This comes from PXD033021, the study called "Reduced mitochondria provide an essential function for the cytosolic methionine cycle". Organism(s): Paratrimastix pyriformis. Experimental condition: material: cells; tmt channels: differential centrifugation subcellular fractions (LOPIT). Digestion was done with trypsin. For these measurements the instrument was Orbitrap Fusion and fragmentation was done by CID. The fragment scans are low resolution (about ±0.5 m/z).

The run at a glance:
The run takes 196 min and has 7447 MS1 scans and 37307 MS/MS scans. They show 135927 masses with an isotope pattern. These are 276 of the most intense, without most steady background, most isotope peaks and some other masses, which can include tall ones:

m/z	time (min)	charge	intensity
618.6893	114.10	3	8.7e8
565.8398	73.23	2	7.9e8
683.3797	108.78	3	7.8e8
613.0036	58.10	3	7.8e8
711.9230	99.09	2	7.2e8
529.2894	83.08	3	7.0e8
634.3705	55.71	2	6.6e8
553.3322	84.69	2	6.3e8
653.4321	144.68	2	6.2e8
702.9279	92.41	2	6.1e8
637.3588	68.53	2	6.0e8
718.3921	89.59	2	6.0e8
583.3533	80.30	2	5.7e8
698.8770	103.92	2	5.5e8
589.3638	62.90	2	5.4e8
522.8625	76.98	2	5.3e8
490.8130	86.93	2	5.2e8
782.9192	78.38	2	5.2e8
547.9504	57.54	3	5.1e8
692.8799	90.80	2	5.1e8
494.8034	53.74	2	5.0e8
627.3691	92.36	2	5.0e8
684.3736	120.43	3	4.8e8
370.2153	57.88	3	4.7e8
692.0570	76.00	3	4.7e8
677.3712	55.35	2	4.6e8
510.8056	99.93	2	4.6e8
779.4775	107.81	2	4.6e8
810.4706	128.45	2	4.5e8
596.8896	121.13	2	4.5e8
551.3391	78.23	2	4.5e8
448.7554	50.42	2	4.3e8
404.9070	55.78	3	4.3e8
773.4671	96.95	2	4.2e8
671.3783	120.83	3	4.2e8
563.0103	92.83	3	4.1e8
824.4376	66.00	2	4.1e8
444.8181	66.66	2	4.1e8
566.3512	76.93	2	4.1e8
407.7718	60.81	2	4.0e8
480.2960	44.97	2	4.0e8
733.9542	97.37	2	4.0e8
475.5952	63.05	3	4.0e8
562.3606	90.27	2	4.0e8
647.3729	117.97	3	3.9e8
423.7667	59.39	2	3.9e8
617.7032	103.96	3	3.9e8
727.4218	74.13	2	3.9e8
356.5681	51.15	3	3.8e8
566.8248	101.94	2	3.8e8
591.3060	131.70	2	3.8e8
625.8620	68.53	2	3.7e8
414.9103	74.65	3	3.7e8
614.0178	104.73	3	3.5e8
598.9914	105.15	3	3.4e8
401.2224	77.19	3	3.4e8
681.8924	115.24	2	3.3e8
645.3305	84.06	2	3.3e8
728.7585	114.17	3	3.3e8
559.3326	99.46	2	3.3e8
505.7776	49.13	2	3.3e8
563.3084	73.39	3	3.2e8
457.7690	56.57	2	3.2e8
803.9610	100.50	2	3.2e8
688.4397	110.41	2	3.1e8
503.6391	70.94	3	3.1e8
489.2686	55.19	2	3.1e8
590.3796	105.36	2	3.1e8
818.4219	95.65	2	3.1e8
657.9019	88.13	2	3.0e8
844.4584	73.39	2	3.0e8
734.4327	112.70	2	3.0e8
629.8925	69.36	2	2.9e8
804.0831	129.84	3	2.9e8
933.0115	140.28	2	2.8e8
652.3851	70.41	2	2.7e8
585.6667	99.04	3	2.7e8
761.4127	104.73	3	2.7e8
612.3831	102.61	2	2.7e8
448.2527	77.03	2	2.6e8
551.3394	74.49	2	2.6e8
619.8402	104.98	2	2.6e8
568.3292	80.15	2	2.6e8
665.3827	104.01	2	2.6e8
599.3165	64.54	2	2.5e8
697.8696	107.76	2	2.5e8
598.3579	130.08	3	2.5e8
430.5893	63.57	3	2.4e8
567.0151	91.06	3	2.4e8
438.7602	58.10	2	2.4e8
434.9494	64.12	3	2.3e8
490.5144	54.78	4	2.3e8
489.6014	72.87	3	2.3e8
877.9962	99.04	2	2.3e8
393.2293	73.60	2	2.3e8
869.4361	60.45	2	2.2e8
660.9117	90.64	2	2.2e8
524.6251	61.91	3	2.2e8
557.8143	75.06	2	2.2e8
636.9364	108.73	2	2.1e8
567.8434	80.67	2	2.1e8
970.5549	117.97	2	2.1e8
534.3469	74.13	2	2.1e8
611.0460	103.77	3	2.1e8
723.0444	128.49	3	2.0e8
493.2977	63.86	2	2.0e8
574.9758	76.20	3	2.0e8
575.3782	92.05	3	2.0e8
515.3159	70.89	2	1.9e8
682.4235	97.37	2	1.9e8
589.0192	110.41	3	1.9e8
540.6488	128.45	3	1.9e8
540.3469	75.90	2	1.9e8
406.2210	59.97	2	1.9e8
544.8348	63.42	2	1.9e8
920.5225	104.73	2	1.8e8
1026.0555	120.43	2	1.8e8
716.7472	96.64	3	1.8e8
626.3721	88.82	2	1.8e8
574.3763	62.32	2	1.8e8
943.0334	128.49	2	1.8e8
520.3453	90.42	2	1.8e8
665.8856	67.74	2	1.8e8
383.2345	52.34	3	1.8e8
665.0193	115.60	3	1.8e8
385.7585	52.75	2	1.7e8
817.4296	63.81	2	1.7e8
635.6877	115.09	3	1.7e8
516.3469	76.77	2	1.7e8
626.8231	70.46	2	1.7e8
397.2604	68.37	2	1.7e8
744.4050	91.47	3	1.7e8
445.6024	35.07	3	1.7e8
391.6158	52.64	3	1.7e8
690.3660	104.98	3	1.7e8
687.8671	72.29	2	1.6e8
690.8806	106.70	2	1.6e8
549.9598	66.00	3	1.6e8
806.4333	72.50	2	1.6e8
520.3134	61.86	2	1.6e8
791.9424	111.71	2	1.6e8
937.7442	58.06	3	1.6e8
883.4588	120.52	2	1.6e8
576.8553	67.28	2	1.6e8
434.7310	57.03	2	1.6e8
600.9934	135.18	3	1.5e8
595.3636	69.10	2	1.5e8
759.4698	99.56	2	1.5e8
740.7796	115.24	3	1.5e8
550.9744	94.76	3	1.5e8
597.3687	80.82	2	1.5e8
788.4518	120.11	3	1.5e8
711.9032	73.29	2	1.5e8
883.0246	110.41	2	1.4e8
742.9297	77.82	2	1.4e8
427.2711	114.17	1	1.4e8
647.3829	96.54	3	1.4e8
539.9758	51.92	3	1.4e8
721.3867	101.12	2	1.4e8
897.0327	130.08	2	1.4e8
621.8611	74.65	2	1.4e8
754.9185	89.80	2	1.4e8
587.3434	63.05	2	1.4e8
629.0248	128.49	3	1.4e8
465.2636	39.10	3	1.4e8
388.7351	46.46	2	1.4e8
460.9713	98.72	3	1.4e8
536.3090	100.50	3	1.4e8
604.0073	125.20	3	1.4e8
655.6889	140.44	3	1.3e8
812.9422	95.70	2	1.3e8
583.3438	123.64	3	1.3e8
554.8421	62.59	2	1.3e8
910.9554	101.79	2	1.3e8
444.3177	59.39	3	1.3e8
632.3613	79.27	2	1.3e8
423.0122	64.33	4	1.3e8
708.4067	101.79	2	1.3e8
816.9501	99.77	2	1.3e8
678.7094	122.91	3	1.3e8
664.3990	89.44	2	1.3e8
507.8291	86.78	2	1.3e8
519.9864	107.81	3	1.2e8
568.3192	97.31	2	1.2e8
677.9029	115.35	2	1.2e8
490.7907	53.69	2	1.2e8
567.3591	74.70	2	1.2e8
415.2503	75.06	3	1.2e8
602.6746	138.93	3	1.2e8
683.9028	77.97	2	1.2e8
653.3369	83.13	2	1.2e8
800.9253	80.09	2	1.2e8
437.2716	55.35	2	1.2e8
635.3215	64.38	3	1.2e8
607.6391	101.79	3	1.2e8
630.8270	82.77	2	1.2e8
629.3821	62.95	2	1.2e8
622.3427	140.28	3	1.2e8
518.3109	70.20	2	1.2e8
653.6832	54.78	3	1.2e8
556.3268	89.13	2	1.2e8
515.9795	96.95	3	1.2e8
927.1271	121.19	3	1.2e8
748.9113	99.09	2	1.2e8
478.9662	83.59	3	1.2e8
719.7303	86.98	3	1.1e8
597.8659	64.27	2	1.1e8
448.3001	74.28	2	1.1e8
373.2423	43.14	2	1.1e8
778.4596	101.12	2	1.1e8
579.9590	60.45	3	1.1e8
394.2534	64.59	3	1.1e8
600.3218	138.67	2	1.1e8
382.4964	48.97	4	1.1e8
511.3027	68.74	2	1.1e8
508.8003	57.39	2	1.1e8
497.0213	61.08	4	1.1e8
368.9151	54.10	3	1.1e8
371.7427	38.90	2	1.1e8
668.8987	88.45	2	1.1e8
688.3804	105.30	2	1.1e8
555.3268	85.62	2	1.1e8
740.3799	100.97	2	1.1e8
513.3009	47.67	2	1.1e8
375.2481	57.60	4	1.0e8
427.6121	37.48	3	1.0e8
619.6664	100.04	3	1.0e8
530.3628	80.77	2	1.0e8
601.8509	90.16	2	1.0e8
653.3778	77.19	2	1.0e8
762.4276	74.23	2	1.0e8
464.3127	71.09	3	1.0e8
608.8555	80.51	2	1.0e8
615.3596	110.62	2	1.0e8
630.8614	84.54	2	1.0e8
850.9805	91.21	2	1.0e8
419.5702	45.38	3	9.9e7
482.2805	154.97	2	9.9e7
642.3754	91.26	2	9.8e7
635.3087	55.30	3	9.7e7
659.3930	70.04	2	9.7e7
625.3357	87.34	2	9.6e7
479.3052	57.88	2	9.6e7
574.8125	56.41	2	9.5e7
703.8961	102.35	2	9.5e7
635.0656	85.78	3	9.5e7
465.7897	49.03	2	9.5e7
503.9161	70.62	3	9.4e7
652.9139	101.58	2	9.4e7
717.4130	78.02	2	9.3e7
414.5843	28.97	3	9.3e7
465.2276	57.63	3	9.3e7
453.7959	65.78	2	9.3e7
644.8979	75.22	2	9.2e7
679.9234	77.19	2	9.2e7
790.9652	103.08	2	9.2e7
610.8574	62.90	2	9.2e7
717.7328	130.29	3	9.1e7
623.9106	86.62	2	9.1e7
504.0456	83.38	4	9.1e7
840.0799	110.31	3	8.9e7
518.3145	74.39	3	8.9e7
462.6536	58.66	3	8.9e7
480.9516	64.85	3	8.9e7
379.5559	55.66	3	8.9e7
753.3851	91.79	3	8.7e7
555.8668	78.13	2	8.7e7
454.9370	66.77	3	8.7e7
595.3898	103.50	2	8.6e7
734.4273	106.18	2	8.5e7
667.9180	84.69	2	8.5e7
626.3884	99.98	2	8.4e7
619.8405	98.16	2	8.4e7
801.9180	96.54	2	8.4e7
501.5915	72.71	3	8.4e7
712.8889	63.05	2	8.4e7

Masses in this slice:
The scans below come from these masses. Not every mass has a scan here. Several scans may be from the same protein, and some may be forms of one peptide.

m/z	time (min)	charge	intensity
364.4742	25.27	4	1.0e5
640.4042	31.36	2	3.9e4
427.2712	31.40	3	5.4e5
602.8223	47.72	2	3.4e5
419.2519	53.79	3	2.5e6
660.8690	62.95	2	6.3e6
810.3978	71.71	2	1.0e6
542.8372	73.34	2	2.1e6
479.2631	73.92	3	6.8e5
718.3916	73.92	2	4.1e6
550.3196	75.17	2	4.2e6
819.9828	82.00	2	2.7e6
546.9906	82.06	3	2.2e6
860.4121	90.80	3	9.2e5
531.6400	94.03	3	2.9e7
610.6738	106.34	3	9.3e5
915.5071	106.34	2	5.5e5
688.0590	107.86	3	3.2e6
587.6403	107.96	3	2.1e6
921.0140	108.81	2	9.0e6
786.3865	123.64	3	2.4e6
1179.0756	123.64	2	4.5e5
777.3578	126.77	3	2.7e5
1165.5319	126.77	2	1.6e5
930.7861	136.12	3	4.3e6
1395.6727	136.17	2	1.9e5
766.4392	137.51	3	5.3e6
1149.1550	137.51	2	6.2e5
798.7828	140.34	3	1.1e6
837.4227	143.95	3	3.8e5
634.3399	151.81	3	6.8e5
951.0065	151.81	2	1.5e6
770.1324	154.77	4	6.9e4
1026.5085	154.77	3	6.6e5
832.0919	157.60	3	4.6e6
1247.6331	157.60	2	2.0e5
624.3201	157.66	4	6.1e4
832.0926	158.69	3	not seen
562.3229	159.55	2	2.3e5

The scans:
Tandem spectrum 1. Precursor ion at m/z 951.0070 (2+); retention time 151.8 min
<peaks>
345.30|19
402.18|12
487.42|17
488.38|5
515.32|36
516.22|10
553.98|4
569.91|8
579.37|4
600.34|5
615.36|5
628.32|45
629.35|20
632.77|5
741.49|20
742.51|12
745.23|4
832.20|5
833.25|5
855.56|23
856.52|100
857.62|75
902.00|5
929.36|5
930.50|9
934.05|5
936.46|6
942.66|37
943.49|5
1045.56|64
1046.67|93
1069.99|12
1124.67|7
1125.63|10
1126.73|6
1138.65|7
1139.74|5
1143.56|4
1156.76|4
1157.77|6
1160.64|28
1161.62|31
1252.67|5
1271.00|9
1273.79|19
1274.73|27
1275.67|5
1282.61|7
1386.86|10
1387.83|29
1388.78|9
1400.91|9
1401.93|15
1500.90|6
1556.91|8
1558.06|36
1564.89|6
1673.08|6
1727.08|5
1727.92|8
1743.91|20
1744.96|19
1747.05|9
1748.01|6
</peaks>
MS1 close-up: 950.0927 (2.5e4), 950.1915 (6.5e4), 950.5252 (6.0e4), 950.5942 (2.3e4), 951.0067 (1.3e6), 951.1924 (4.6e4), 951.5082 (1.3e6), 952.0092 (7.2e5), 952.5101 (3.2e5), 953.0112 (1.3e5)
Possible identities:
- (+229.16)-DGLLLDVNSLMYYR (99%)
Source protein: SPFH domain/Band 7 family protein (PAPYR_3685, A0ABQ8UNB1)
Interpreted peaks:
345.30 → b1
402.18 → b2
487.42 → a3
515.32 → b3
516.22 → b3+i
600.34 → a4
615.36 → y4-NH3
628.32 → b4
629.35 → b4+i
741.49 → b5
742.51 → b5+i
745.23 → y5
856.52 → b6
929.36 → y7-NH3
1045.56 → y8
1138.65 → b9-H2O
1143.56 → y9-NH3
1156.76 → b9
1160.64 → y9
1252.67 → b10-NH3
1273.79 → y10
1386.86 → y11
1400.91 → b11
1556.91 → y13
1727.08 → b13

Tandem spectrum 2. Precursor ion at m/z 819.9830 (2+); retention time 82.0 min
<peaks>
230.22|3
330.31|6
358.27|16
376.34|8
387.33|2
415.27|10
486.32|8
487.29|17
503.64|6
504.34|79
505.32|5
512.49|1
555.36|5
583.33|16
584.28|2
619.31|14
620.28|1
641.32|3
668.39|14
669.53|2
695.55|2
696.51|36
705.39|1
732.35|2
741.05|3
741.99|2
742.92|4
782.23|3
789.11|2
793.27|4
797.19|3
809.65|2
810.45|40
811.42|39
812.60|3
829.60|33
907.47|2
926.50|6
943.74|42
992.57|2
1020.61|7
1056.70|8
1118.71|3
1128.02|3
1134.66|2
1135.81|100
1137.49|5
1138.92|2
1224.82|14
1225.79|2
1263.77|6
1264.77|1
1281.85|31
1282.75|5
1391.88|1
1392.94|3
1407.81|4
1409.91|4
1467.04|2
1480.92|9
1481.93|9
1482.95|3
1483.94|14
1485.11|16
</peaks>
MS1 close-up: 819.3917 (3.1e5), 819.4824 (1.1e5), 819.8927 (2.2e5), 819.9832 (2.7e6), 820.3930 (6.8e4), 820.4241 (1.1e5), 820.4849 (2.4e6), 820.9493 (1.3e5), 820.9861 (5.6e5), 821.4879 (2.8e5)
Possible identities:
- (+229.16)-QGPAINPIDQK(+229.16) (99%)
Source protein: Poly [ADP-ribose] polymerase (PAPYR_5894, A0ABQ8UHS5)
Interpreted peaks:
330.31 → a1
358.27 → b1
376.34 → y1
387.33 → a2
415.27 → b2
486.32 → y2-H2O
487.29 → y2-NH3
504.34 → y2
505.32 → y2+i
555.36 → a4
583.33 → b4
584.28 → b4+i
619.31 → y3
620.28 → y3+i
668.39 → a5
696.51 → b5
810.45 → b6
829.60 → y5
907.47 → b7
926.50 → y6-NH3
943.74 → y6
992.57 → a8
1020.61 → b8
1056.70 → y7
1118.71 → b9-NH3
1135.81 → b9
1224.82 → y9
1225.79 → y9+i
1281.85 → y10
1282.75 → y10+i

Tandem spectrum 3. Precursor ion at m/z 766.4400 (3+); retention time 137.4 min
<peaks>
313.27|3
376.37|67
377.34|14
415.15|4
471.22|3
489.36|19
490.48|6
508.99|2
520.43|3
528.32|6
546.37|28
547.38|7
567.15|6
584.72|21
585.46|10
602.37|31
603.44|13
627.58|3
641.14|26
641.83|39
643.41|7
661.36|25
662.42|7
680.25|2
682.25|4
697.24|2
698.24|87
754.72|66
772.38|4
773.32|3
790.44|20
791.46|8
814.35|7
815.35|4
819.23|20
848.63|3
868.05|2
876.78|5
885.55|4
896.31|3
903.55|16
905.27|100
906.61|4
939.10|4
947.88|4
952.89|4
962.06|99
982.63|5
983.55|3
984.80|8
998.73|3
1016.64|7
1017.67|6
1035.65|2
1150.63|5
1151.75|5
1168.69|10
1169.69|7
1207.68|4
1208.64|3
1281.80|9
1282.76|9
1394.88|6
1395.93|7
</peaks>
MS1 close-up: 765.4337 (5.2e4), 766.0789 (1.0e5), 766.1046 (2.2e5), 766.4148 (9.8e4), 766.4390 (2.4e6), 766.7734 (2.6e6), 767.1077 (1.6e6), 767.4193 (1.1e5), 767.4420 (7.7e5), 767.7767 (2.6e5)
Possible identities:
- (+229.16)-GTTIPDPAGEIIIEDGLK(+229.16) (99%)
Source protein: Poly [ADP-ribose] polymerase (PAPYR_5894, A0ABQ8UHS5)
Interpreted peaks:
376.37 → y1
377.34 → y1+i
489.36 → y2
490.48 → y2+i
508.99 → y7^2
520.43 → b9^2
546.37 → y3
547.38 → y3+i
584.72 → b10^2
602.37 → b4
603.44 → b4+i
641.83 → b11^2
643.41 → y4-H2O
661.36 → y4
662.42 → y4+i
698.24 → b12^2
754.72 → b13^2
772.38 → y5-H2O
790.44 → y5
791.46 → y5+i
814.35 → b6
815.35 → b6+i
819.23 → b14^2
848.63 → y14^2
885.55 → y6-H2O
903.55 → y6
905.27 → y15^2 or b16^2
982.63 → b8
983.55 → b8+i
1016.64 → y7
1017.67 → y7+i
1150.63 → b10-H2O
1168.69 → b10
1169.69 → b10+i
1281.80 → b11
1282.76 → b11+i
1394.88 → b12

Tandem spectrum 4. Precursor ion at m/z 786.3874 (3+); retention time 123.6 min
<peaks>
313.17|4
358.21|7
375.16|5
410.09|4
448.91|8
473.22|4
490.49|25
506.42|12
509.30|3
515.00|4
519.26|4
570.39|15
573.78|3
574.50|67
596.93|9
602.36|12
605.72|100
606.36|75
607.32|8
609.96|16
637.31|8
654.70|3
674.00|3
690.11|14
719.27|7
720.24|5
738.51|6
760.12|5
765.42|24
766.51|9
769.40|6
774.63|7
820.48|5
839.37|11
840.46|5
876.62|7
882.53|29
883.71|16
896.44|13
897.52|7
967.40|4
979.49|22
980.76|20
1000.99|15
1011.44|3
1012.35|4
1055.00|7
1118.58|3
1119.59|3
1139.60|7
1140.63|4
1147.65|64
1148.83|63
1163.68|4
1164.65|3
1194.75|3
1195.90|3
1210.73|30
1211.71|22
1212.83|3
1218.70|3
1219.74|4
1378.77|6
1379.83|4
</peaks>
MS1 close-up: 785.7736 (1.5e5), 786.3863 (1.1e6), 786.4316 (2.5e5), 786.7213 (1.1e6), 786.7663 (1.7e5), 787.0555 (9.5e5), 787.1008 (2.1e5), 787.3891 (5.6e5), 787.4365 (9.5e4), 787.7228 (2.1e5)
Possible identities:
- (+229.16)-TAAEYMDQAPAPYLSTWGR (99%)
Source protein: Poly [ADP-ribose] polymerase (PAPYR_5894, A0ABQ8UHS5)
Interpreted peaks:
448.91 → b6^2
473.22 → b3
490.49 → y8^2
506.42 → b7^2
519.26 → y4
570.39 → b8^2
574.50 → y10^2
596.93 → b9-H2O^2
602.36 → b4
605.72 → b9^2
606.36 → y5
607.32 → y5+i
609.96 → y11^2
674.00 → y12^2
690.11 → b11^2
738.51 → b12^2
765.42 → b5
766.51 → b5+i
876.62 → b14^2
882.53 → y7
883.71 → y7+i
896.44 → b6
897.52 → b6+i
979.49 → y8
1011.44 → b7
1139.60 → b8
1140.63 → b8+i
1147.65 → y10
1210.73 → b9
1211.71 → b9+i
1218.70 → y11
1378.77 → b11
1379.83 → b11+i

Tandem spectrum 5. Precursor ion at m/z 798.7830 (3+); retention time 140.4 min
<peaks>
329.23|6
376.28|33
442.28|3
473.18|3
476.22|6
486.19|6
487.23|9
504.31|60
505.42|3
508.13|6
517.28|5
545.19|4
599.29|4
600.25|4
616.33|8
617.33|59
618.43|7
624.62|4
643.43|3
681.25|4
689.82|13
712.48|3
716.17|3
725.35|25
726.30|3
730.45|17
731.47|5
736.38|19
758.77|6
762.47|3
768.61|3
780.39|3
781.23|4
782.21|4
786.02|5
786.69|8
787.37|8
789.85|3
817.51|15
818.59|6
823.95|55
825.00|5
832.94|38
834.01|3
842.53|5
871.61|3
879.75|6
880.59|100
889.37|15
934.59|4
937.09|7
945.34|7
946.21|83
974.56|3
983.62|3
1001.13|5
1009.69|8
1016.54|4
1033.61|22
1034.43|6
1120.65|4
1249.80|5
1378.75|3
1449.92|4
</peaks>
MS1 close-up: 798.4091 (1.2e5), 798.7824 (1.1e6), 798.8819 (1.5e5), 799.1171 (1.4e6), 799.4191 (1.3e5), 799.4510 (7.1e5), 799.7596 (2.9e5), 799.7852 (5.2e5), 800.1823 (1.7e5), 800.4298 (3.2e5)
Possible identities:
- (+229.16)-VFPYPTVSEEAQSLIQK(+229.16) (99%)
Source protein: YjjI family glycine radical enzyme (PAPYR_3993, A0ABQ8UL40)
Interpreted peaks:
329.23 → b1
376.28 → y1
476.22 → b2
487.23 → y2-NH3
504.31 → y2
505.42 → y2+i
616.33 → b9-H2O^2
617.33 → y3
618.43 → y3+i
689.82 → b10^2
712.48 → y4-H2O
725.35 → b11^2
730.45 → y4
731.47 → y4+i
736.38 → b4
780.39 → b12-H2O^2
817.51 → y5
818.59 → y5+i
823.95 → b13-H2O^2
832.94 → b13^2
880.59 → b14-H2O^2
889.37 → b14^2
934.59 → b6
937.09 → b15-H2O^2
946.21 → b15^2
1001.13 → b16-H2O^2
1016.54 → y7
1033.61 → b7 or y16^2
1120.65 → b8
1378.75 → b10

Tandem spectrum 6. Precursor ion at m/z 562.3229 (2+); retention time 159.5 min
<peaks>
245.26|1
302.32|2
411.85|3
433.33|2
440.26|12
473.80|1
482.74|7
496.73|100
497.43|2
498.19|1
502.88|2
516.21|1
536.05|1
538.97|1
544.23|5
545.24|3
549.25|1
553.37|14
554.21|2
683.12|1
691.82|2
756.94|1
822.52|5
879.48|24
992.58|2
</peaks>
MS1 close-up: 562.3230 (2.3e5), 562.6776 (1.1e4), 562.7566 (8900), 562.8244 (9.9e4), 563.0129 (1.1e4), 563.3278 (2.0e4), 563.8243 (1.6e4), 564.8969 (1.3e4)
Possible identities:
- (+229.16)-VTNFMGIL (99%)
Source protein: Poly [ADP-ribose] polymerase (PAPYR_5894, A0ABQ8UHS5)
Interpreted peaks:
245.26 → y2
302.32 → y3
544.23 → b3
553.37 → prec-H2O^2
822.52 → b5
879.48 → b6
992.58 → b7

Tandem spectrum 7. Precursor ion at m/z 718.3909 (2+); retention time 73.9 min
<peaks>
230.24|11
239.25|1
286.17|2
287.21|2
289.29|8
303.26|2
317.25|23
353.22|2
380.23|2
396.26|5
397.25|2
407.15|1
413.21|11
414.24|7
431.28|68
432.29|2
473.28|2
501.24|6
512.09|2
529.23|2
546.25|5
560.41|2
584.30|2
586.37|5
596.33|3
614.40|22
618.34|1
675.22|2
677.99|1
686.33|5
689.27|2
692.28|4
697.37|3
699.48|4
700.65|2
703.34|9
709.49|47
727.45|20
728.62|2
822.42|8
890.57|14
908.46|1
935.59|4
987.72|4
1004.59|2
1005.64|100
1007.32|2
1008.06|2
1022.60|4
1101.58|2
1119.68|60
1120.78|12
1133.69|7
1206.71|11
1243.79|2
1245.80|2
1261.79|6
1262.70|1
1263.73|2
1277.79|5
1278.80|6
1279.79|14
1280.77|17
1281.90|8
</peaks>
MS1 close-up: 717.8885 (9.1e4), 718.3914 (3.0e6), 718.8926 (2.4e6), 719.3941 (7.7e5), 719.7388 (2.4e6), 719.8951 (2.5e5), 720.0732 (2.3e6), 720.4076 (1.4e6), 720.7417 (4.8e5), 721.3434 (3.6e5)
Possible identities:
- (+229.16)-SPSLIYDQQR (99%)
Source protein: YjjI family glycine radical enzyme (PAPYR_3993, A0ABQ8UL40)
Interpreted peaks:
289.29 → a1
303.26 → y2
317.25 → b1
396.26 → b2-H2O
413.21 → y3-H2O
431.28 → y3
432.29 → y3+i
501.24 → b3
546.25 → y4
586.37 → a4
596.33 → b4-H2O
614.40 → b4
692.28 → y5-NH3
699.48 → a5
727.45 → b5
728.62 → b5+i
822.42 → y6
890.57 → b6
935.59 → y7
987.72 → b7-H2O
1005.64 → b7
1022.60 → y8
1119.68 → y9
1120.78 → y9+i
1133.69 → b8
1261.79 → b9
1262.70 → b9+i

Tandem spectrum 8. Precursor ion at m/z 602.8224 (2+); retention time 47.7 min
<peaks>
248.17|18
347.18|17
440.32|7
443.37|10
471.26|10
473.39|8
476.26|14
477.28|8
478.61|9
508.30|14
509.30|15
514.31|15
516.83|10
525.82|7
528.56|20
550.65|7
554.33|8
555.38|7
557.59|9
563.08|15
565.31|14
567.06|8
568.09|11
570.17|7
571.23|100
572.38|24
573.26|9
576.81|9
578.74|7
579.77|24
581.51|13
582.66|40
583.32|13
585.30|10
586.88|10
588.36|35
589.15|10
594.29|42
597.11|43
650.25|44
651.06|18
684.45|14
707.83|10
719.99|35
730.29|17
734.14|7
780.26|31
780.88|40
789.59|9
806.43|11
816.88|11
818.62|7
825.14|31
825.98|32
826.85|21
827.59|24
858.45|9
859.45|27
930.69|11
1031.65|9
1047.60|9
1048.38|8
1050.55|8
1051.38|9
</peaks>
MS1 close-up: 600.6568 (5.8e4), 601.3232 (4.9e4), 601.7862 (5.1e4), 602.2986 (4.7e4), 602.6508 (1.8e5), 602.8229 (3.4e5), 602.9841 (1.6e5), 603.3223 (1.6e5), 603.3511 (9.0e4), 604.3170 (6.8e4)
Possible identities:
- (+229.16)-GIAEEEATR (85%)
Source protein: SPFH domain/Band 7 family protein (PAPYR_3685, A0ABQ8UNB1)
Interpreted peaks:
347.18 → y3
443.37 → a3
471.26 → b3
476.26 → y4
594.29 → prec-H2O^2
734.14 → y6
858.45 → b6

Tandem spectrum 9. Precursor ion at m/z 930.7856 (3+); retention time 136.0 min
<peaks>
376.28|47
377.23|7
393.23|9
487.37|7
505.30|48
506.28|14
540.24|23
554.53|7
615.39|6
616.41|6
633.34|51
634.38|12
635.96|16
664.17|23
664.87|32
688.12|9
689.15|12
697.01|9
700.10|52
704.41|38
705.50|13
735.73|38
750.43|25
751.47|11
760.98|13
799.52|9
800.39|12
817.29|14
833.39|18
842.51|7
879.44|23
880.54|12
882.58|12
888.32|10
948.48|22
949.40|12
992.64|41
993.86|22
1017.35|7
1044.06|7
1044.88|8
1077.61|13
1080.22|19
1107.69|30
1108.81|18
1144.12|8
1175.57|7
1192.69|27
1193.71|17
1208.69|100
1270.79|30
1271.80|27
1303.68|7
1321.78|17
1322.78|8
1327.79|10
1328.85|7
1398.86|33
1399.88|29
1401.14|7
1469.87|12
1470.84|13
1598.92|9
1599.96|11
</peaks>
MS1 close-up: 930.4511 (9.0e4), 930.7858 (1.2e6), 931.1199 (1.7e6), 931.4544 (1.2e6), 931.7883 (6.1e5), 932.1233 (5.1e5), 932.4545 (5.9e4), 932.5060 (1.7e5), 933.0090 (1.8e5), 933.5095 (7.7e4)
Possible identities:
- (+229.16)-YFPIEIDYGAAEDEDEAQEK(+229.16) (99%)
Source protein: Poly [ADP-ribose] polymerase (PAPYR_5894, A0ABQ8UHS5)
Interpreted peaks:
376.28 → y1
377.23 → y1+i
393.23 → b1
487.37 → y2-H2O
505.30 → y2
506.28 → y2+i
540.24 → b2
554.53 → b7^2
615.39 → y3-H2O
633.34 → y3
634.38 → y3+i
635.96 → b8^2
697.01 → y10^2
700.10 → b10^2
704.41 → y4
705.50 → y4+i
735.73 → b11^2
750.43 → b4
751.47 → b4+i
760.98 → y12^2
800.39 → b12^2
833.39 → y5
842.51 → y13^2
879.44 → b5
880.54 → b5+i
948.48 → y6
949.40 → y6+i
992.64 → b6
1044.06 → b16^2
1077.61 → y7 or y17^2
1107.69 → b7
1108.81 → b7+i
1175.57 → y8-NH3
1192.69 → y8
1193.71 → y8+i
1270.79 → b8
1271.80 → b8+i
1303.68 → y9-H2O
1321.78 → y9
1322.78 → y9+i
1327.79 → b9
1328.85 → b9+i
1398.86 → b10
1399.88 → b10+i
1469.87 → b11
1470.84 → b11+i
1598.92 → b12
1599.96 → b12+i

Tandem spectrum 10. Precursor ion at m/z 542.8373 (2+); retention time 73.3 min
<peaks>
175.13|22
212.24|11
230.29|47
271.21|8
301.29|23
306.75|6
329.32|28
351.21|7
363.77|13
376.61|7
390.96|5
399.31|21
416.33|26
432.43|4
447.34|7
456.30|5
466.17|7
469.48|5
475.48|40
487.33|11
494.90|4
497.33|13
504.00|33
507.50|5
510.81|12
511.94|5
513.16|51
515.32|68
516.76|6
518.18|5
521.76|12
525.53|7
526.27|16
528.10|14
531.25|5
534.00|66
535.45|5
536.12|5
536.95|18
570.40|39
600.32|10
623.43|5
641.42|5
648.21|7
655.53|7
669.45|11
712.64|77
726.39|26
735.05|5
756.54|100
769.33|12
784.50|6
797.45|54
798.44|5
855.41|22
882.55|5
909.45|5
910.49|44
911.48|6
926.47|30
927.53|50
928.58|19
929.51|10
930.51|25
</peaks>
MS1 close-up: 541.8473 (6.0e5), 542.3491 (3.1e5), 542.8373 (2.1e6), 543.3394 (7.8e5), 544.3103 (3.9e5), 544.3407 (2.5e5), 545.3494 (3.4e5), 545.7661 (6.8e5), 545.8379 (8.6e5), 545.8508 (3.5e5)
Possible identities:
- (+229.16)-VSVPNAIR (99%)
Source protein: Alpha-soluble NSF attachment protein (PAPYR_4886, A0ABQ8UKZ0)
Interpreted peaks:
175.13 → y1
271.21 → y2-NH3
301.29 → a1
329.32 → b1
416.33 → b2
456.30 → y4-NH3
487.33 → a3
497.33 → b3-H2O
515.32 → b3
534.00 → prec-H2O^2
570.40 → y5
669.45 → y6
726.39 → b5
756.54 → y7
797.45 → b6
798.44 → b6+i
882.55 → a7
910.49 → b7
911.48 → b7+i

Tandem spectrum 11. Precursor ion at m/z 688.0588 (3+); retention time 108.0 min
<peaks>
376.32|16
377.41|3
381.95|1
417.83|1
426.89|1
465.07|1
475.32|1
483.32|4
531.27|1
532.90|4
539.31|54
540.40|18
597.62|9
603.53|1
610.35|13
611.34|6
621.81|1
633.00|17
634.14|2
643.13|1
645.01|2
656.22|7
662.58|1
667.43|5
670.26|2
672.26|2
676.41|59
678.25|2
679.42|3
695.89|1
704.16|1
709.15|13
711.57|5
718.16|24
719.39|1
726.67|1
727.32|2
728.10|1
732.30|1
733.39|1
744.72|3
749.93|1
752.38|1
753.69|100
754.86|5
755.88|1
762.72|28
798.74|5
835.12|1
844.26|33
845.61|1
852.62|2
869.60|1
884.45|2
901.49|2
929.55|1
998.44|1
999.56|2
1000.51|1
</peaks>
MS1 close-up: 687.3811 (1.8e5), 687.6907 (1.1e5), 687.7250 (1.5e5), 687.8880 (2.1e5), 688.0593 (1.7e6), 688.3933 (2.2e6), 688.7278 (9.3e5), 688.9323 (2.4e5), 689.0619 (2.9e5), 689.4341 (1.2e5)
Possible identities:
- (+229.16)-HEVVSALVEASTAYK(+229.16) (99%)
Source protein: Alpha-soluble NSF attachment protein (PAPYR_4886, A0ABQ8UKZ0)
Interpreted peaks:
376.32 → y1
377.41 → y1+i
483.32 → b7^2
532.90 → b8^2
539.31 → y2
540.40 → y2+i
597.62 → b9^2
610.35 → y3
611.34 → y3+i
633.00 → b10^2
667.43 → b11-H2O^2
676.41 → b11^2 or b4-H2O
711.57 → y4
718.16 → b12-H2O^2
727.32 → b12^2
753.69 → b13-H2O^2
762.72 → b13^2
798.74 → y5
844.26 → b14^2

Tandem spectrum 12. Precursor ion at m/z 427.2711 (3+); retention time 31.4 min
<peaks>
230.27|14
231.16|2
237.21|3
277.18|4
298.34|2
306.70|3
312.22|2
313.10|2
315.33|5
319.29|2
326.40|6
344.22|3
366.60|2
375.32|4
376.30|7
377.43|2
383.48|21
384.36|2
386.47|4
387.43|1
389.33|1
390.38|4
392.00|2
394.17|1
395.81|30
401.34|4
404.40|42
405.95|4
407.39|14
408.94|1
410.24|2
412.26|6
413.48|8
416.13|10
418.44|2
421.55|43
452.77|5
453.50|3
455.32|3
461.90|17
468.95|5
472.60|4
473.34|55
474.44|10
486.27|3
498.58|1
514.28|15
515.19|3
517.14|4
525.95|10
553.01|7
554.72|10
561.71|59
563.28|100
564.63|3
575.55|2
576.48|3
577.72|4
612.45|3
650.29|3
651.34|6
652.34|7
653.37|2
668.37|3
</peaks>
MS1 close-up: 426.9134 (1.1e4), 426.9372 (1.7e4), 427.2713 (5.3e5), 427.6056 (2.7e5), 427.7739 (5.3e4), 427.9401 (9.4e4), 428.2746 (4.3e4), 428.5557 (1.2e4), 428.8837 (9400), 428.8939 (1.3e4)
Possible identities:
- (+229.16)-NGIHRPK(+229.16) (99%)
Source protein: 60S ribosomal protein L29 (PAPYR_9767, A0ABQ8UAC0)
Interpreted peaks:
344.22 → b1
376.30 → y1
377.43 → y1+i
401.34 → b2
404.40 → b5^2
421.55 → prec-H2O^3
468.95 → y6^2
473.34 → y2
474.44 → y2+i
486.27 → a3
514.28 → b3
515.19 → b3+i
651.34 → b4

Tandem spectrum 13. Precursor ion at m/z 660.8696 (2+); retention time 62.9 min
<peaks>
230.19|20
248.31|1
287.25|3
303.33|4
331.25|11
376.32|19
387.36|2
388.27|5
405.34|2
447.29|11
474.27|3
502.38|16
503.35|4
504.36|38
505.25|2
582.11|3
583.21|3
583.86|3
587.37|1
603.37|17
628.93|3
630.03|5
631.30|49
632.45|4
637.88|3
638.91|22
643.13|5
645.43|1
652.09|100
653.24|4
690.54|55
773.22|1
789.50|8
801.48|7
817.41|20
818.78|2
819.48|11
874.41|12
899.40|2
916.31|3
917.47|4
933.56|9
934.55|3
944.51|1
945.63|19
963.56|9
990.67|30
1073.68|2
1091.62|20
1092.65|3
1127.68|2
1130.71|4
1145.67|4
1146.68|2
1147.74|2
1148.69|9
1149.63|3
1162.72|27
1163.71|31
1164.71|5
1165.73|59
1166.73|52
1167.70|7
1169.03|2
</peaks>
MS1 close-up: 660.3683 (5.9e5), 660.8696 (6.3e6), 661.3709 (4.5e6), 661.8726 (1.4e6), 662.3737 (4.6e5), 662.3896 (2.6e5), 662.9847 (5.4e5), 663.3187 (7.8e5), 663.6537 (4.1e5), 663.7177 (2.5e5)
Possible identities:
- (+229.16)-TGNEWGAK(+229.16) (99%)
Source protein: Poly [ADP-ribose] polymerase (PAPYR_5894, A0ABQ8UHS5)
Interpreted peaks:
303.33 → a1
331.25 → b1
376.32 → y1
388.27 → b2
447.29 → y2
474.27 → a3
502.38 → b3
503.35 → b3+i
504.36 → y3
505.25 → y3+i
603.37 → a4
631.30 → b4
632.45 → b4+i
652.09 → prec-H2O^2
690.54 → y4
789.50 → a5
801.48 → y5-H2O
817.41 → b5
819.48 → y5
874.41 → b6
917.47 → a7
933.56 → y6
934.55 → y6+i
945.63 → b7
990.67 → y7

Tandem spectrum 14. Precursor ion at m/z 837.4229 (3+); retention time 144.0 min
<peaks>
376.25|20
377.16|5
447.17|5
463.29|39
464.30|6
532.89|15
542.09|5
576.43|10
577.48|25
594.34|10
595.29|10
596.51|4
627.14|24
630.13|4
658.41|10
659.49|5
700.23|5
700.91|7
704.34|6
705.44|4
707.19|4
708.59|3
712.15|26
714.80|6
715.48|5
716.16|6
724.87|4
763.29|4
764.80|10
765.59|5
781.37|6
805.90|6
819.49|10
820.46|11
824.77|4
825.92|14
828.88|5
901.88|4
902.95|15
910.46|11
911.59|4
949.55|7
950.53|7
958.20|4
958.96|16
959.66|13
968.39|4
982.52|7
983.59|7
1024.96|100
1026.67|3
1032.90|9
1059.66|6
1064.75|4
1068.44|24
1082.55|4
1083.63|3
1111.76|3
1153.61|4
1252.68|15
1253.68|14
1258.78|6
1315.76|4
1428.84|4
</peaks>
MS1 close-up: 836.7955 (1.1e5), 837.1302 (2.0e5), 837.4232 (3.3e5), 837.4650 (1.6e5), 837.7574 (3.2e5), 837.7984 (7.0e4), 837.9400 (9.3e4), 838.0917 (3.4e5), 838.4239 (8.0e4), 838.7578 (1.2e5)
Possible identities:
- (+229.16)-M(+15.99)DAEAFTAAVFEYDQISK(+229.16) (99%)
Source protein: Alpha-soluble NSF attachment protein (PAPYR_4886, A0ABQ8UKZ0)
Interpreted peaks:
376.25 → y1
463.29 → y2
576.43 → y3
577.48 → b9^2
627.14 → b10^2
704.34 → y4
714.80 → y10^2
763.29 → b5
764.80 → b12^2
819.49 → y5
910.46 → b6
911.59 → b6+i
958.96 → b15-H2O^2
982.52 → y6
1024.96 → b16^2
1068.44 → b17^2
1082.55 → b8
1083.63 → b8+i
1153.61 → b9
1252.68 → b10
1253.68 → b10+i
1258.78 → y8
1428.84 → y10

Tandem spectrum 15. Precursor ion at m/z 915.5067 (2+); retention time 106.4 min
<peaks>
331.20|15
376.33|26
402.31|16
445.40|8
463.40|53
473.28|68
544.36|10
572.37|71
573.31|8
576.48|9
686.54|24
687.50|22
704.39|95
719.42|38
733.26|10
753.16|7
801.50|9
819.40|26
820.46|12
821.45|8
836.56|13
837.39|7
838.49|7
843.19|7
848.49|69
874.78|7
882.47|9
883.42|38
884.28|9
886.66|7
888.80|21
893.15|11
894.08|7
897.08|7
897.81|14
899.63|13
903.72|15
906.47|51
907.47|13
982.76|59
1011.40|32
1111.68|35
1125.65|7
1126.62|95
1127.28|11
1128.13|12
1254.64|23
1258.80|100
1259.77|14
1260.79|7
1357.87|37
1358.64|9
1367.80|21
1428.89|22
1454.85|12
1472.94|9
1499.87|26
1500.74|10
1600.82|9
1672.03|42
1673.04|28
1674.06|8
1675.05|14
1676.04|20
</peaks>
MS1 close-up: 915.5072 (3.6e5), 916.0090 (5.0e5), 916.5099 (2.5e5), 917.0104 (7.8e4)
Relative to scan 14, the neutral mass is about 680.25 Da lighter. Shared peaks include scan 14's y1, y2, y3, y4, y5, y6, y8 and y10. Shifted by that mass: scan 14's b8 to 402.31 (b2 here), b9 to 473.28 (b3 here), b10 to 572.37 (b4 here).
Possible identities:
- (+229.16)-TAAVFEYDQISK(+229.16) (99%)
Source protein: Alpha-soluble NSF attachment protein (PAPYR_4886, A0ABQ8UKZ0)
Interpreted peaks:
331.20 → b1
376.33 → y1
402.31 → b2
463.40 → y2
473.28 → b3
544.36 → a4
572.37 → b4
573.31 → b4+i
576.48 → y3
686.54 → y4-H2O
704.39 → y4
719.42 → b5
801.50 → y5-H2O
819.40 → y5
820.46 → y5+i
848.49 → b6
906.47 → prec-H2O^2
982.76 → y6
1011.40 → b7
1111.68 → y7
1126.62 → b8
1254.64 → b9
1258.80 → y8
1259.77 → y8+i
1357.87 → y9
1367.80 → b10
1428.89 → y10
1454.85 → b11
1499.87 → y11
1500.74 → y11+i

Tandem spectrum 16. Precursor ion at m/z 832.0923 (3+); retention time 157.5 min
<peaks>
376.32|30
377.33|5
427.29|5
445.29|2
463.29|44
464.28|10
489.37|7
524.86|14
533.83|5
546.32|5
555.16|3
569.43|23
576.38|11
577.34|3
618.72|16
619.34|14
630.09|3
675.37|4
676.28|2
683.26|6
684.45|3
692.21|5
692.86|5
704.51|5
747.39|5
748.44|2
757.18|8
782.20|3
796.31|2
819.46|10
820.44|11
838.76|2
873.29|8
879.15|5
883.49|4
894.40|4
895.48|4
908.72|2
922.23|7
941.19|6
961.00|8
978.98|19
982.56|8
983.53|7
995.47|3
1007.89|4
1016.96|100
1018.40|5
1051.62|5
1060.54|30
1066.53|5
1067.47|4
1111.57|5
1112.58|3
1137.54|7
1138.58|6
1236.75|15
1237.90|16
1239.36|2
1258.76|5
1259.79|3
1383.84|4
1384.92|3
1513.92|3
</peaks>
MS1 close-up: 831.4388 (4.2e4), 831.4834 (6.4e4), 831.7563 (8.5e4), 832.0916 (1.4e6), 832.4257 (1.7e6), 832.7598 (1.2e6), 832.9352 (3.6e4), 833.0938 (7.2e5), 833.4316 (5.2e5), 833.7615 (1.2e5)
Compared with scan 14, this peptide measures about 15.99 Da lighter. Recurring here: that scan's y1, y2, y3, y4, y5, y6 and y8. Moved by the same mass, divided by the ion's charge: scan 14's b5 to 747.39, b6 to 894.40, b8 to 1066.53, b9 to 1137.54, b9^2 to 569.43.
Possible identities:
- (+229.16)-MDAEAFTAAVFEYDQISK(+229.16) (99%)
Source protein: Alpha-soluble NSF attachment protein (PAPYR_4886, A0ABQ8UKZ0)
Interpreted peaks:
376.32 → y1
377.33 → y1+i
445.29 → y2-H2O
463.29 → y2
464.28 → y2+i
569.43 → b9^2
576.38 → y3
577.34 → y3+i
618.72 → b10^2
704.51 → y4
747.39 → b5
748.44 → b5+i
757.18 → b12^2
819.46 → y5
894.40 → b6
982.56 → y6
983.53 → y6+i
995.47 → b7
1016.96 → b16^2
1066.53 → b8
1111.57 → y7
1112.58 → y7+i
1137.54 → b9
1138.58 → b9+i
1236.75 → b10
1258.76 → y8
1259.79 → y8+i

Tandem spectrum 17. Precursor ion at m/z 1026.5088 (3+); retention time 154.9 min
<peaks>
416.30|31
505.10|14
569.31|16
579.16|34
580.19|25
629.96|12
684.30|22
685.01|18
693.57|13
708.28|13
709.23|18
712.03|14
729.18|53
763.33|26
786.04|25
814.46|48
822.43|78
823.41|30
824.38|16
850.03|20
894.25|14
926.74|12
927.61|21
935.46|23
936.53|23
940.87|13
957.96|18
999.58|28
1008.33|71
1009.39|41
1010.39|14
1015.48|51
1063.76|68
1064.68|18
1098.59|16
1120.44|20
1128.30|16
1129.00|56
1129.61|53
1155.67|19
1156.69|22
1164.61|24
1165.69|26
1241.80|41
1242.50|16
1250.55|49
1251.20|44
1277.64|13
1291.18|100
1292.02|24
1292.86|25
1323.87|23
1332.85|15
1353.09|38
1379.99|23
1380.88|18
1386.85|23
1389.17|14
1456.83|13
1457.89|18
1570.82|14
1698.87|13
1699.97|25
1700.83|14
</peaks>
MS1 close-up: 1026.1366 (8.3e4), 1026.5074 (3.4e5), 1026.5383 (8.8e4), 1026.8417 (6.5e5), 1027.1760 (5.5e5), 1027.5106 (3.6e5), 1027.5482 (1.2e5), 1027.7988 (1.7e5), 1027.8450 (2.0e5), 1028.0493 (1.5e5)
Possible identities:
- (+229.16)-EVFGNMTFTEALESQTQINEYLQR (99%)
Source protein: SPFH domain/Band 7 family protein (PAPYR_3685, A0ABQ8UNB1)
Interpreted peaks:
416.30 → y3
579.16 → y4
693.57 → b10^2
708.28 → y5
822.43 → y6
823.41 → y6+i
850.03 → b13^2
935.46 → y7
957.96 → b15^2
1008.33 → b16^2 or b7
1063.76 → y8
1064.68 → y8+i
1129.00 → b18^2
1155.67 → b8
1164.61 → y9
1250.55 → b20^2
1292.86 → y10
1456.83 → b11
1698.87 → b13

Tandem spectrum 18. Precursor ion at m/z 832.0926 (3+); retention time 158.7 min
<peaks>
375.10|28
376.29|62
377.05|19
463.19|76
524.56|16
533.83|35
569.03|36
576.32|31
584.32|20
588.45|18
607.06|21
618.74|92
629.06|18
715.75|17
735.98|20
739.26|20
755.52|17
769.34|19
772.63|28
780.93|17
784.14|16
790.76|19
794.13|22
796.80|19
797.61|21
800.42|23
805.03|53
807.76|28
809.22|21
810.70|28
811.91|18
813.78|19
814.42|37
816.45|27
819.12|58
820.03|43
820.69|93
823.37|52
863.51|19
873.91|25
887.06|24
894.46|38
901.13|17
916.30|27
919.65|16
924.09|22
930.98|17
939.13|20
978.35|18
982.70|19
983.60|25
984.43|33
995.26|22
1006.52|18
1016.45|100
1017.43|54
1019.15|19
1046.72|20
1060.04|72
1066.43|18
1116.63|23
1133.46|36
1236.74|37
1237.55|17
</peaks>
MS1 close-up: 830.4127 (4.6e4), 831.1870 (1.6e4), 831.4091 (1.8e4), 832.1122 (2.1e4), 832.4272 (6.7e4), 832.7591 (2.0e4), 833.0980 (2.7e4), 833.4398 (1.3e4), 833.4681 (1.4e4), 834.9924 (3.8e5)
The same precursor as scan 16. Shared peaks include that scan's b8, b9^2, b10, b10^2, y1, y2, y3 and y6.
Possible identities:
- (+229.16)-MDAEAFTAAVFEYDQISK(+229.16) (90%)
Source protein: Alpha-soluble NSF attachment protein (PAPYR_4886, A0ABQ8UKZ0)
Interpreted peaks:
376.29 → y1
463.19 → y2
569.03 → b9^2
576.32 → y3
618.74 → b10^2
887.06 → b14-H2O^2
894.46 → b6
982.70 → y6
995.26 → b7
1016.45 → b16^2
1060.04 → b17^2
1066.43 → b8
1236.74 → b10
1237.55 → b10+i

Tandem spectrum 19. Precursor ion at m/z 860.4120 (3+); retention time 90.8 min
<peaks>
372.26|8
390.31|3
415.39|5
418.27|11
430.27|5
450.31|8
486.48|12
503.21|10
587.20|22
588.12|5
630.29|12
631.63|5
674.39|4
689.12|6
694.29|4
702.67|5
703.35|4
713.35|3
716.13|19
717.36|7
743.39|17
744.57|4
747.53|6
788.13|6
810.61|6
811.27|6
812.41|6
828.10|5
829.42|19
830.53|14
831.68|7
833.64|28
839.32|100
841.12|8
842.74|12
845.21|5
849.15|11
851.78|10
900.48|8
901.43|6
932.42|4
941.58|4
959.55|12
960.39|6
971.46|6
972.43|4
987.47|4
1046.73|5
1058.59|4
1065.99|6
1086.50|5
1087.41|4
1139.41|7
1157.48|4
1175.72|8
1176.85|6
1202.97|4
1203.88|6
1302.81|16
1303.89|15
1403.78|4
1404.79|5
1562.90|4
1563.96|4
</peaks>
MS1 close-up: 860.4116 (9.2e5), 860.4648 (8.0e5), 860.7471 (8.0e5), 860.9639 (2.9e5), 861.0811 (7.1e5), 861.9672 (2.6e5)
Possible identities:
- (+229.16)-TVAELSESEGNM(+15.99)DAALEHFQR (99%)
Source protein: Alpha-soluble NSF attachment protein (PAPYR_4886, A0ABQ8UKZ0)
Interpreted peaks:
415.39 → y6^2
430.27 → b2
450.31 → y3
486.48 → y8^2
587.20 → y4
588.12 → y4+i
630.29 → b4
716.13 → y5
743.39 → b5
744.57 → b5+i
747.53 → b12^2
829.42 → y6
900.48 → y7
901.43 → y7+i
932.42 → b16^2
941.58 → b7-H2O
959.55 → b7
960.39 → b7+i
971.46 → y8
972.43 → y8+i
1046.73 → b8
1086.50 → y9
1175.72 → b9
1176.85 → b9+i
1202.97 → b20^2
1404.79 → y12

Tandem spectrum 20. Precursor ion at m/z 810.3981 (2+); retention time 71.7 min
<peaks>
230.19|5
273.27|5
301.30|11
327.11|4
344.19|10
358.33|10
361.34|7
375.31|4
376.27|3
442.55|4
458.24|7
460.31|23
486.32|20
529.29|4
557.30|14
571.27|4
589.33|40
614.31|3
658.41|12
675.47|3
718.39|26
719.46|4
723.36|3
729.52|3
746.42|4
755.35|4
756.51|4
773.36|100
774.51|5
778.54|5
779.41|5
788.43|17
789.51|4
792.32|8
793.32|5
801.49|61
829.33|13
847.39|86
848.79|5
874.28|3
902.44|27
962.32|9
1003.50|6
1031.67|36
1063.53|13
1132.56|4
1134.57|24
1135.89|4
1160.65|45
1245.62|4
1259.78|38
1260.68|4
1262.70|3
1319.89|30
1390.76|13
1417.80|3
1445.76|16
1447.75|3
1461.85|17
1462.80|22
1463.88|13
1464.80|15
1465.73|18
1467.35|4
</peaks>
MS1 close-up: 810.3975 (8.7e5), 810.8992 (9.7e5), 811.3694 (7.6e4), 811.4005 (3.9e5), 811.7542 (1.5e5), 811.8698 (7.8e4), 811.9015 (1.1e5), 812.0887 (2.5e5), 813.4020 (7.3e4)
Possible identities:
- (+229.16)-AGQATDEEEVWR (99%)
Source protein: Uncharacterized protein (PAPYR_4467, A0ABQ8UMB7)
Interpreted peaks:
273.27 → a1
301.30 → b1
344.19 → y2-NH3
358.33 → b2
361.34 → y2
458.24 → a3
460.31 → y3
486.32 → b3
529.29 → a4
557.30 → b4
571.27 → y4-H2O
589.33 → y4
658.41 → b5
718.39 → y5
719.46 → y5+i
755.35 → b6-H2O
773.36 → b6
774.51 → b6+i
801.49 → prec-H2O^2
829.33 → y6-H2O
847.39 → y6
902.44 → b7
962.32 → y7
1003.50 → a8
1031.67 → b8
1063.53 → y8
1132.56 → a9
1134.57 → y9
1160.65 → b9
1245.62 → y10-NH3
1259.78 → b10
1260.68 → b10+i
1262.70 → y10
1417.80 → a11
1445.76 → b11

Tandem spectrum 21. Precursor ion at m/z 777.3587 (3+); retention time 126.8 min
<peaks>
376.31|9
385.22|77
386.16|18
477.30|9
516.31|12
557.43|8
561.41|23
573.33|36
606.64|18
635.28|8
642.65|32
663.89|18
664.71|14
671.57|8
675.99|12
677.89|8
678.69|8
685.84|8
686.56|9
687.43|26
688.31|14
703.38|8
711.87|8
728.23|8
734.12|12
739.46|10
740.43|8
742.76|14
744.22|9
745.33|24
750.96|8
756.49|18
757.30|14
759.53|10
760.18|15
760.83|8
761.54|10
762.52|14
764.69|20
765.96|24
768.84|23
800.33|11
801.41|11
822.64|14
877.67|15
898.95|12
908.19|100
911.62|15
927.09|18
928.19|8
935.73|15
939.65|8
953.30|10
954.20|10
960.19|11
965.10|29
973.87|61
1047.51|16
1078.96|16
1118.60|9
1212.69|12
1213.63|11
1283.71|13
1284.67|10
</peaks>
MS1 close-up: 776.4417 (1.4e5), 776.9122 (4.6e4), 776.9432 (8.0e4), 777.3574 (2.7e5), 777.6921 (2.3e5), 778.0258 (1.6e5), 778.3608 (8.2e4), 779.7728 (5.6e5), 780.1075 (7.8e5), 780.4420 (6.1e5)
Possible identities:
- (+229.16)-DWGSDYC(+57.02)VASC(+57.02)LNGMPLR (99%)
Source protein: YjjI family glycine radical enzyme (PAPYR_3993, A0ABQ8UL40)
Interpreted peaks:
385.22 → y3
386.16 → y3+i
516.31 → y4
557.43 → b7^2
573.33 → y5
642.65 → b9^2
685.84 → b10^2
687.43 → y6
688.31 → y6+i
765.96 → b11^2
800.33 → y7
822.64 → b12^2
898.95 → b14-H2O^2
908.19 → b14^2
953.30 → b6
973.87 → b15^2
1047.51 → y9
1118.60 → y10
1212.69 → b8
1213.63 → b8+i
1283.71 → b9
1284.67 → b9+i

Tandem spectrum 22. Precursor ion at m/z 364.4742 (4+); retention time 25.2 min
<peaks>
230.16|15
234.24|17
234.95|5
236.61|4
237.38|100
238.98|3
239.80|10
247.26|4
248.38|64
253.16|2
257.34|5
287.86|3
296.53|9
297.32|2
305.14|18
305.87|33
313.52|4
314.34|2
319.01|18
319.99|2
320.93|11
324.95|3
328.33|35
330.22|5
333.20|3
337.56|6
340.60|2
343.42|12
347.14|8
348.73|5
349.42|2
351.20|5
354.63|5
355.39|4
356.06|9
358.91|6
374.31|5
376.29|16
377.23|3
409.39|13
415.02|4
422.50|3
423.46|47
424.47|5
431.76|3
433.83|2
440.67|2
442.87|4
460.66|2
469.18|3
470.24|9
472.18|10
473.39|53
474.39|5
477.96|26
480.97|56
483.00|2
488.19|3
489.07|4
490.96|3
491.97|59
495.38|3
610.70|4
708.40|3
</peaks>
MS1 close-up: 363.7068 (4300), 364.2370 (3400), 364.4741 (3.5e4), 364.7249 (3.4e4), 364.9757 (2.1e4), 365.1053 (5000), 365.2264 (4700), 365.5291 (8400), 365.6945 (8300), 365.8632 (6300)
Possible identities:
- K(+229.16)HNVHHPK(+229.16) (65%)
- (+229.16)-KHNVHHPK(+229.16) (15%)
Too few site-determining ions to place the modification firmly.
Source protein: 60S ribosomal protein L29 (PAPYR_9767, A0ABQ8UAC0), if the peptide is right
Interpreted peaks for the first candidate:
248.38 → b2^2
305.14 → b3^2
320.93 → y6^3
328.33 → b6^3
376.29 → y1
377.23 → y1+i
423.46 → b5^2
473.39 → y2
474.39 → y2+i
480.97 → y6^2
491.97 → b6^2
495.38 → b2
708.40 → b4

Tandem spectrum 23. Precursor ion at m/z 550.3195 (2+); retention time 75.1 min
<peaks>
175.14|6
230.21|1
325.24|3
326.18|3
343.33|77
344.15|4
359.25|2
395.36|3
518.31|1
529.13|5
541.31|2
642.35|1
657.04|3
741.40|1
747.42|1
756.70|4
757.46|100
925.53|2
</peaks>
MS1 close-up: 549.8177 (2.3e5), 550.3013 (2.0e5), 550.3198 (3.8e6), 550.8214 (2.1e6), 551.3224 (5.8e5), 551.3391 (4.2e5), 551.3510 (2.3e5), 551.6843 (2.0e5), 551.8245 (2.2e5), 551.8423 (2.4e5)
Possible identities:
- (+229.16)-EGLLDPAR (99%)
Source protein: YjjI family glycine radical enzyme (PAPYR_3993, A0ABQ8UL40)
Interpreted peaks:
175.14 → y1
325.24 → y3-H2O
343.33 → y3
359.25 → b1
642.35 → b4
757.46 → b5
925.53 → b7

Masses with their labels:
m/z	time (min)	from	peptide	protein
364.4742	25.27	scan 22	K(+229.16)HNVHHPK(+229.16) (uncertain)	60S ribosomal protein L29 (A0ABQ8UAC0), if the peptide is right
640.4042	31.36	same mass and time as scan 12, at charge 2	(+229.16)-NGIHRPK(+229.16)	60S ribosomal protein L29 (A0ABQ8UAC0)
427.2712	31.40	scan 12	(+229.16)-NGIHRPK(+229.16)	60S ribosomal protein L29 (A0ABQ8UAC0)
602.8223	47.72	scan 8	(+229.16)-GIAEEEATR	SPFH domain/Band 7 family protein (A0ABQ8UNB1)
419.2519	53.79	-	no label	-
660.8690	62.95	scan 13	(+229.16)-TGNEWGAK(+229.16)	Poly [ADP-ribose] polymerase (A0ABQ8UHS5)
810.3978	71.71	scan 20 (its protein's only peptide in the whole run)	(+229.16)-AGQATDEEEVWR	Uncharacterized protein (A0ABQ8UMB7) (rests on one peptide)
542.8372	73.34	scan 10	(+229.16)-VSVPNAIR	Alpha-soluble NSF attachment protein (A0ABQ8UKZ0)
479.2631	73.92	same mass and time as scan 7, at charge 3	(+229.16)-SPSLIYDQQR	YjjI family glycine radical enzyme (A0ABQ8UL40)
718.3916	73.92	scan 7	(+229.16)-SPSLIYDQQR	YjjI family glycine radical enzyme (A0ABQ8UL40)
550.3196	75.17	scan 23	(+229.16)-EGLLDPAR	YjjI family glycine radical enzyme (A0ABQ8UL40)
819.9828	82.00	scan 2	(+229.16)-QGPAINPIDQK(+229.16)	Poly [ADP-ribose] polymerase (A0ABQ8UHS5)
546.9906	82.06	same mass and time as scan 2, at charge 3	(+229.16)-QGPAINPIDQK(+229.16)	Poly [ADP-ribose] polymerase (A0ABQ8UHS5)
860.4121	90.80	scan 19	(+229.16)-TVAELSESEGNM(+15.99)DAALEHFQR	Alpha-soluble NSF attachment protein (A0ABQ8UKZ0)
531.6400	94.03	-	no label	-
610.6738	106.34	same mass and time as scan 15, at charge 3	(+229.16)-TAAVFEYDQISK(+229.16)	Alpha-soluble NSF attachment protein (A0ABQ8UKZ0)
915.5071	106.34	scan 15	(+229.16)-TAAVFEYDQISK(+229.16)	Alpha-soluble NSF attachment protein (A0ABQ8UKZ0)
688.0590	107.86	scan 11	(+229.16)-HEVVSALVEASTAYK(+229.16)	Alpha-soluble NSF attachment protein (A0ABQ8UKZ0)
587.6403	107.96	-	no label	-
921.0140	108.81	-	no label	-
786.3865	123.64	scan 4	(+229.16)-TAAEYMDQAPAPYLSTWGR	Poly [ADP-ribose] polymerase (A0ABQ8UHS5)
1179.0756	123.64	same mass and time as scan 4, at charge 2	(+229.16)-TAAEYMDQAPAPYLSTWGR	Poly [ADP-ribose] polymerase (A0ABQ8UHS5)
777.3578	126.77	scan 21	(+229.16)-DWGSDYC(+57.02)VASC(+57.02)LNGMPLR	YjjI family glycine radical enzyme (A0ABQ8UL40)
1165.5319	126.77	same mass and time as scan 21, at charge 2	(+229.16)-DWGSDYC(+57.02)VASC(+57.02)LNGMPLR	YjjI family glycine radical enzyme (A0ABQ8UL40)
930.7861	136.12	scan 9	(+229.16)-YFPIEIDYGAAEDEDEAQEK(+229.16)	Poly [ADP-ribose] polymerase (A0ABQ8UHS5)
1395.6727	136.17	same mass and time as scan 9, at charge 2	(+229.16)-YFPIEIDYGAAEDEDEAQEK(+229.16)	Poly [ADP-ribose] polymerase (A0ABQ8UHS5)
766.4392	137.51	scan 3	(+229.16)-GTTIPDPAGEIIIEDGLK(+229.16)	Poly [ADP-ribose] polymerase (A0ABQ8UHS5)
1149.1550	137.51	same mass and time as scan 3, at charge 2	(+229.16)-GTTIPDPAGEIIIEDGLK(+229.16)	Poly [ADP-ribose] polymerase (A0ABQ8UHS5)
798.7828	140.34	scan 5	(+229.16)-VFPYPTVSEEAQSLIQK(+229.16)	YjjI family glycine radical enzyme (A0ABQ8UL40)
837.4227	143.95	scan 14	(+229.16)-M(+15.99)DAEAFTAAVFEYDQISK(+229.16)	Alpha-soluble NSF attachment protein (A0ABQ8UKZ0)
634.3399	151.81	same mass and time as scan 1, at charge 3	(+229.16)-DGLLLDVNSLMYYR	SPFH domain/Band 7 family protein (A0ABQ8UNB1)
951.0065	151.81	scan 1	(+229.16)-DGLLLDVNSLMYYR	SPFH domain/Band 7 family protein (A0ABQ8UNB1)
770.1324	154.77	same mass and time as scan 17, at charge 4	(+229.16)-EVFGNMTFTEALESQTQINEYLQR	SPFH domain/Band 7 family protein (A0ABQ8UNB1)
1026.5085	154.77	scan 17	(+229.16)-EVFGNMTFTEALESQTQINEYLQR	SPFH domain/Band 7 family protein (A0ABQ8UNB1)
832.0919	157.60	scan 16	(+229.16)-MDAEAFTAAVFEYDQISK(+229.16)	Alpha-soluble NSF attachment protein (A0ABQ8UKZ0)
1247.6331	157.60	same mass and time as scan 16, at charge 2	(+229.16)-MDAEAFTAAVFEYDQISK(+229.16)	Alpha-soluble NSF attachment protein (A0ABQ8UKZ0)
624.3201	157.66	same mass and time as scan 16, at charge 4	(+229.16)-MDAEAFTAAVFEYDQISK(+229.16)	Alpha-soluble NSF attachment protein (A0ABQ8UKZ0)
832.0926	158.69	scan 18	(+229.16)-MDAEAFTAAVFEYDQISK(+229.16)	Alpha-soluble NSF attachment protein (A0ABQ8UKZ0)
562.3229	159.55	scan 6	(+229.16)-VTNFMGIL	Poly [ADP-ribose] polymerase (A0ABQ8UHS5)

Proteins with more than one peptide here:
- Scans 1, 8 and 17: 3 peptides of SPFH domain/Band 7 family protein (PAPYR_3685, A0ABQ8UNB1). These scans cover residues 107-120, 148-171 and 241-249 of its 381 residues.
- Scans 2, 3, 4, 6, 9 and 13: 6 peptides of Poly [ADP-ribose] polymerase (PAPYR_5894, A0ABQ8UHS5). These scans cover residues 84-91, 100-119, 312-322, 395-402 and 462-498 of its 546 residues.
- Scans 5, 7, 21 and 23: 4 peptides of YjjI family glycine radical enzyme (PAPYR_3993, A0ABQ8UL40). These scans cover residues 38-47, 57-73, 242-259 and 350-357 of its 560 residues.
- Scans 10, 11, 14, 15, 16, 18 and 19: 5 peptides of Alpha-soluble NSF attachment protein (PAPYR_4886, A0ABQ8UKZ0). These scans cover residues 67-81, 83-90, 114-134 and 243-260 of its 283 residues.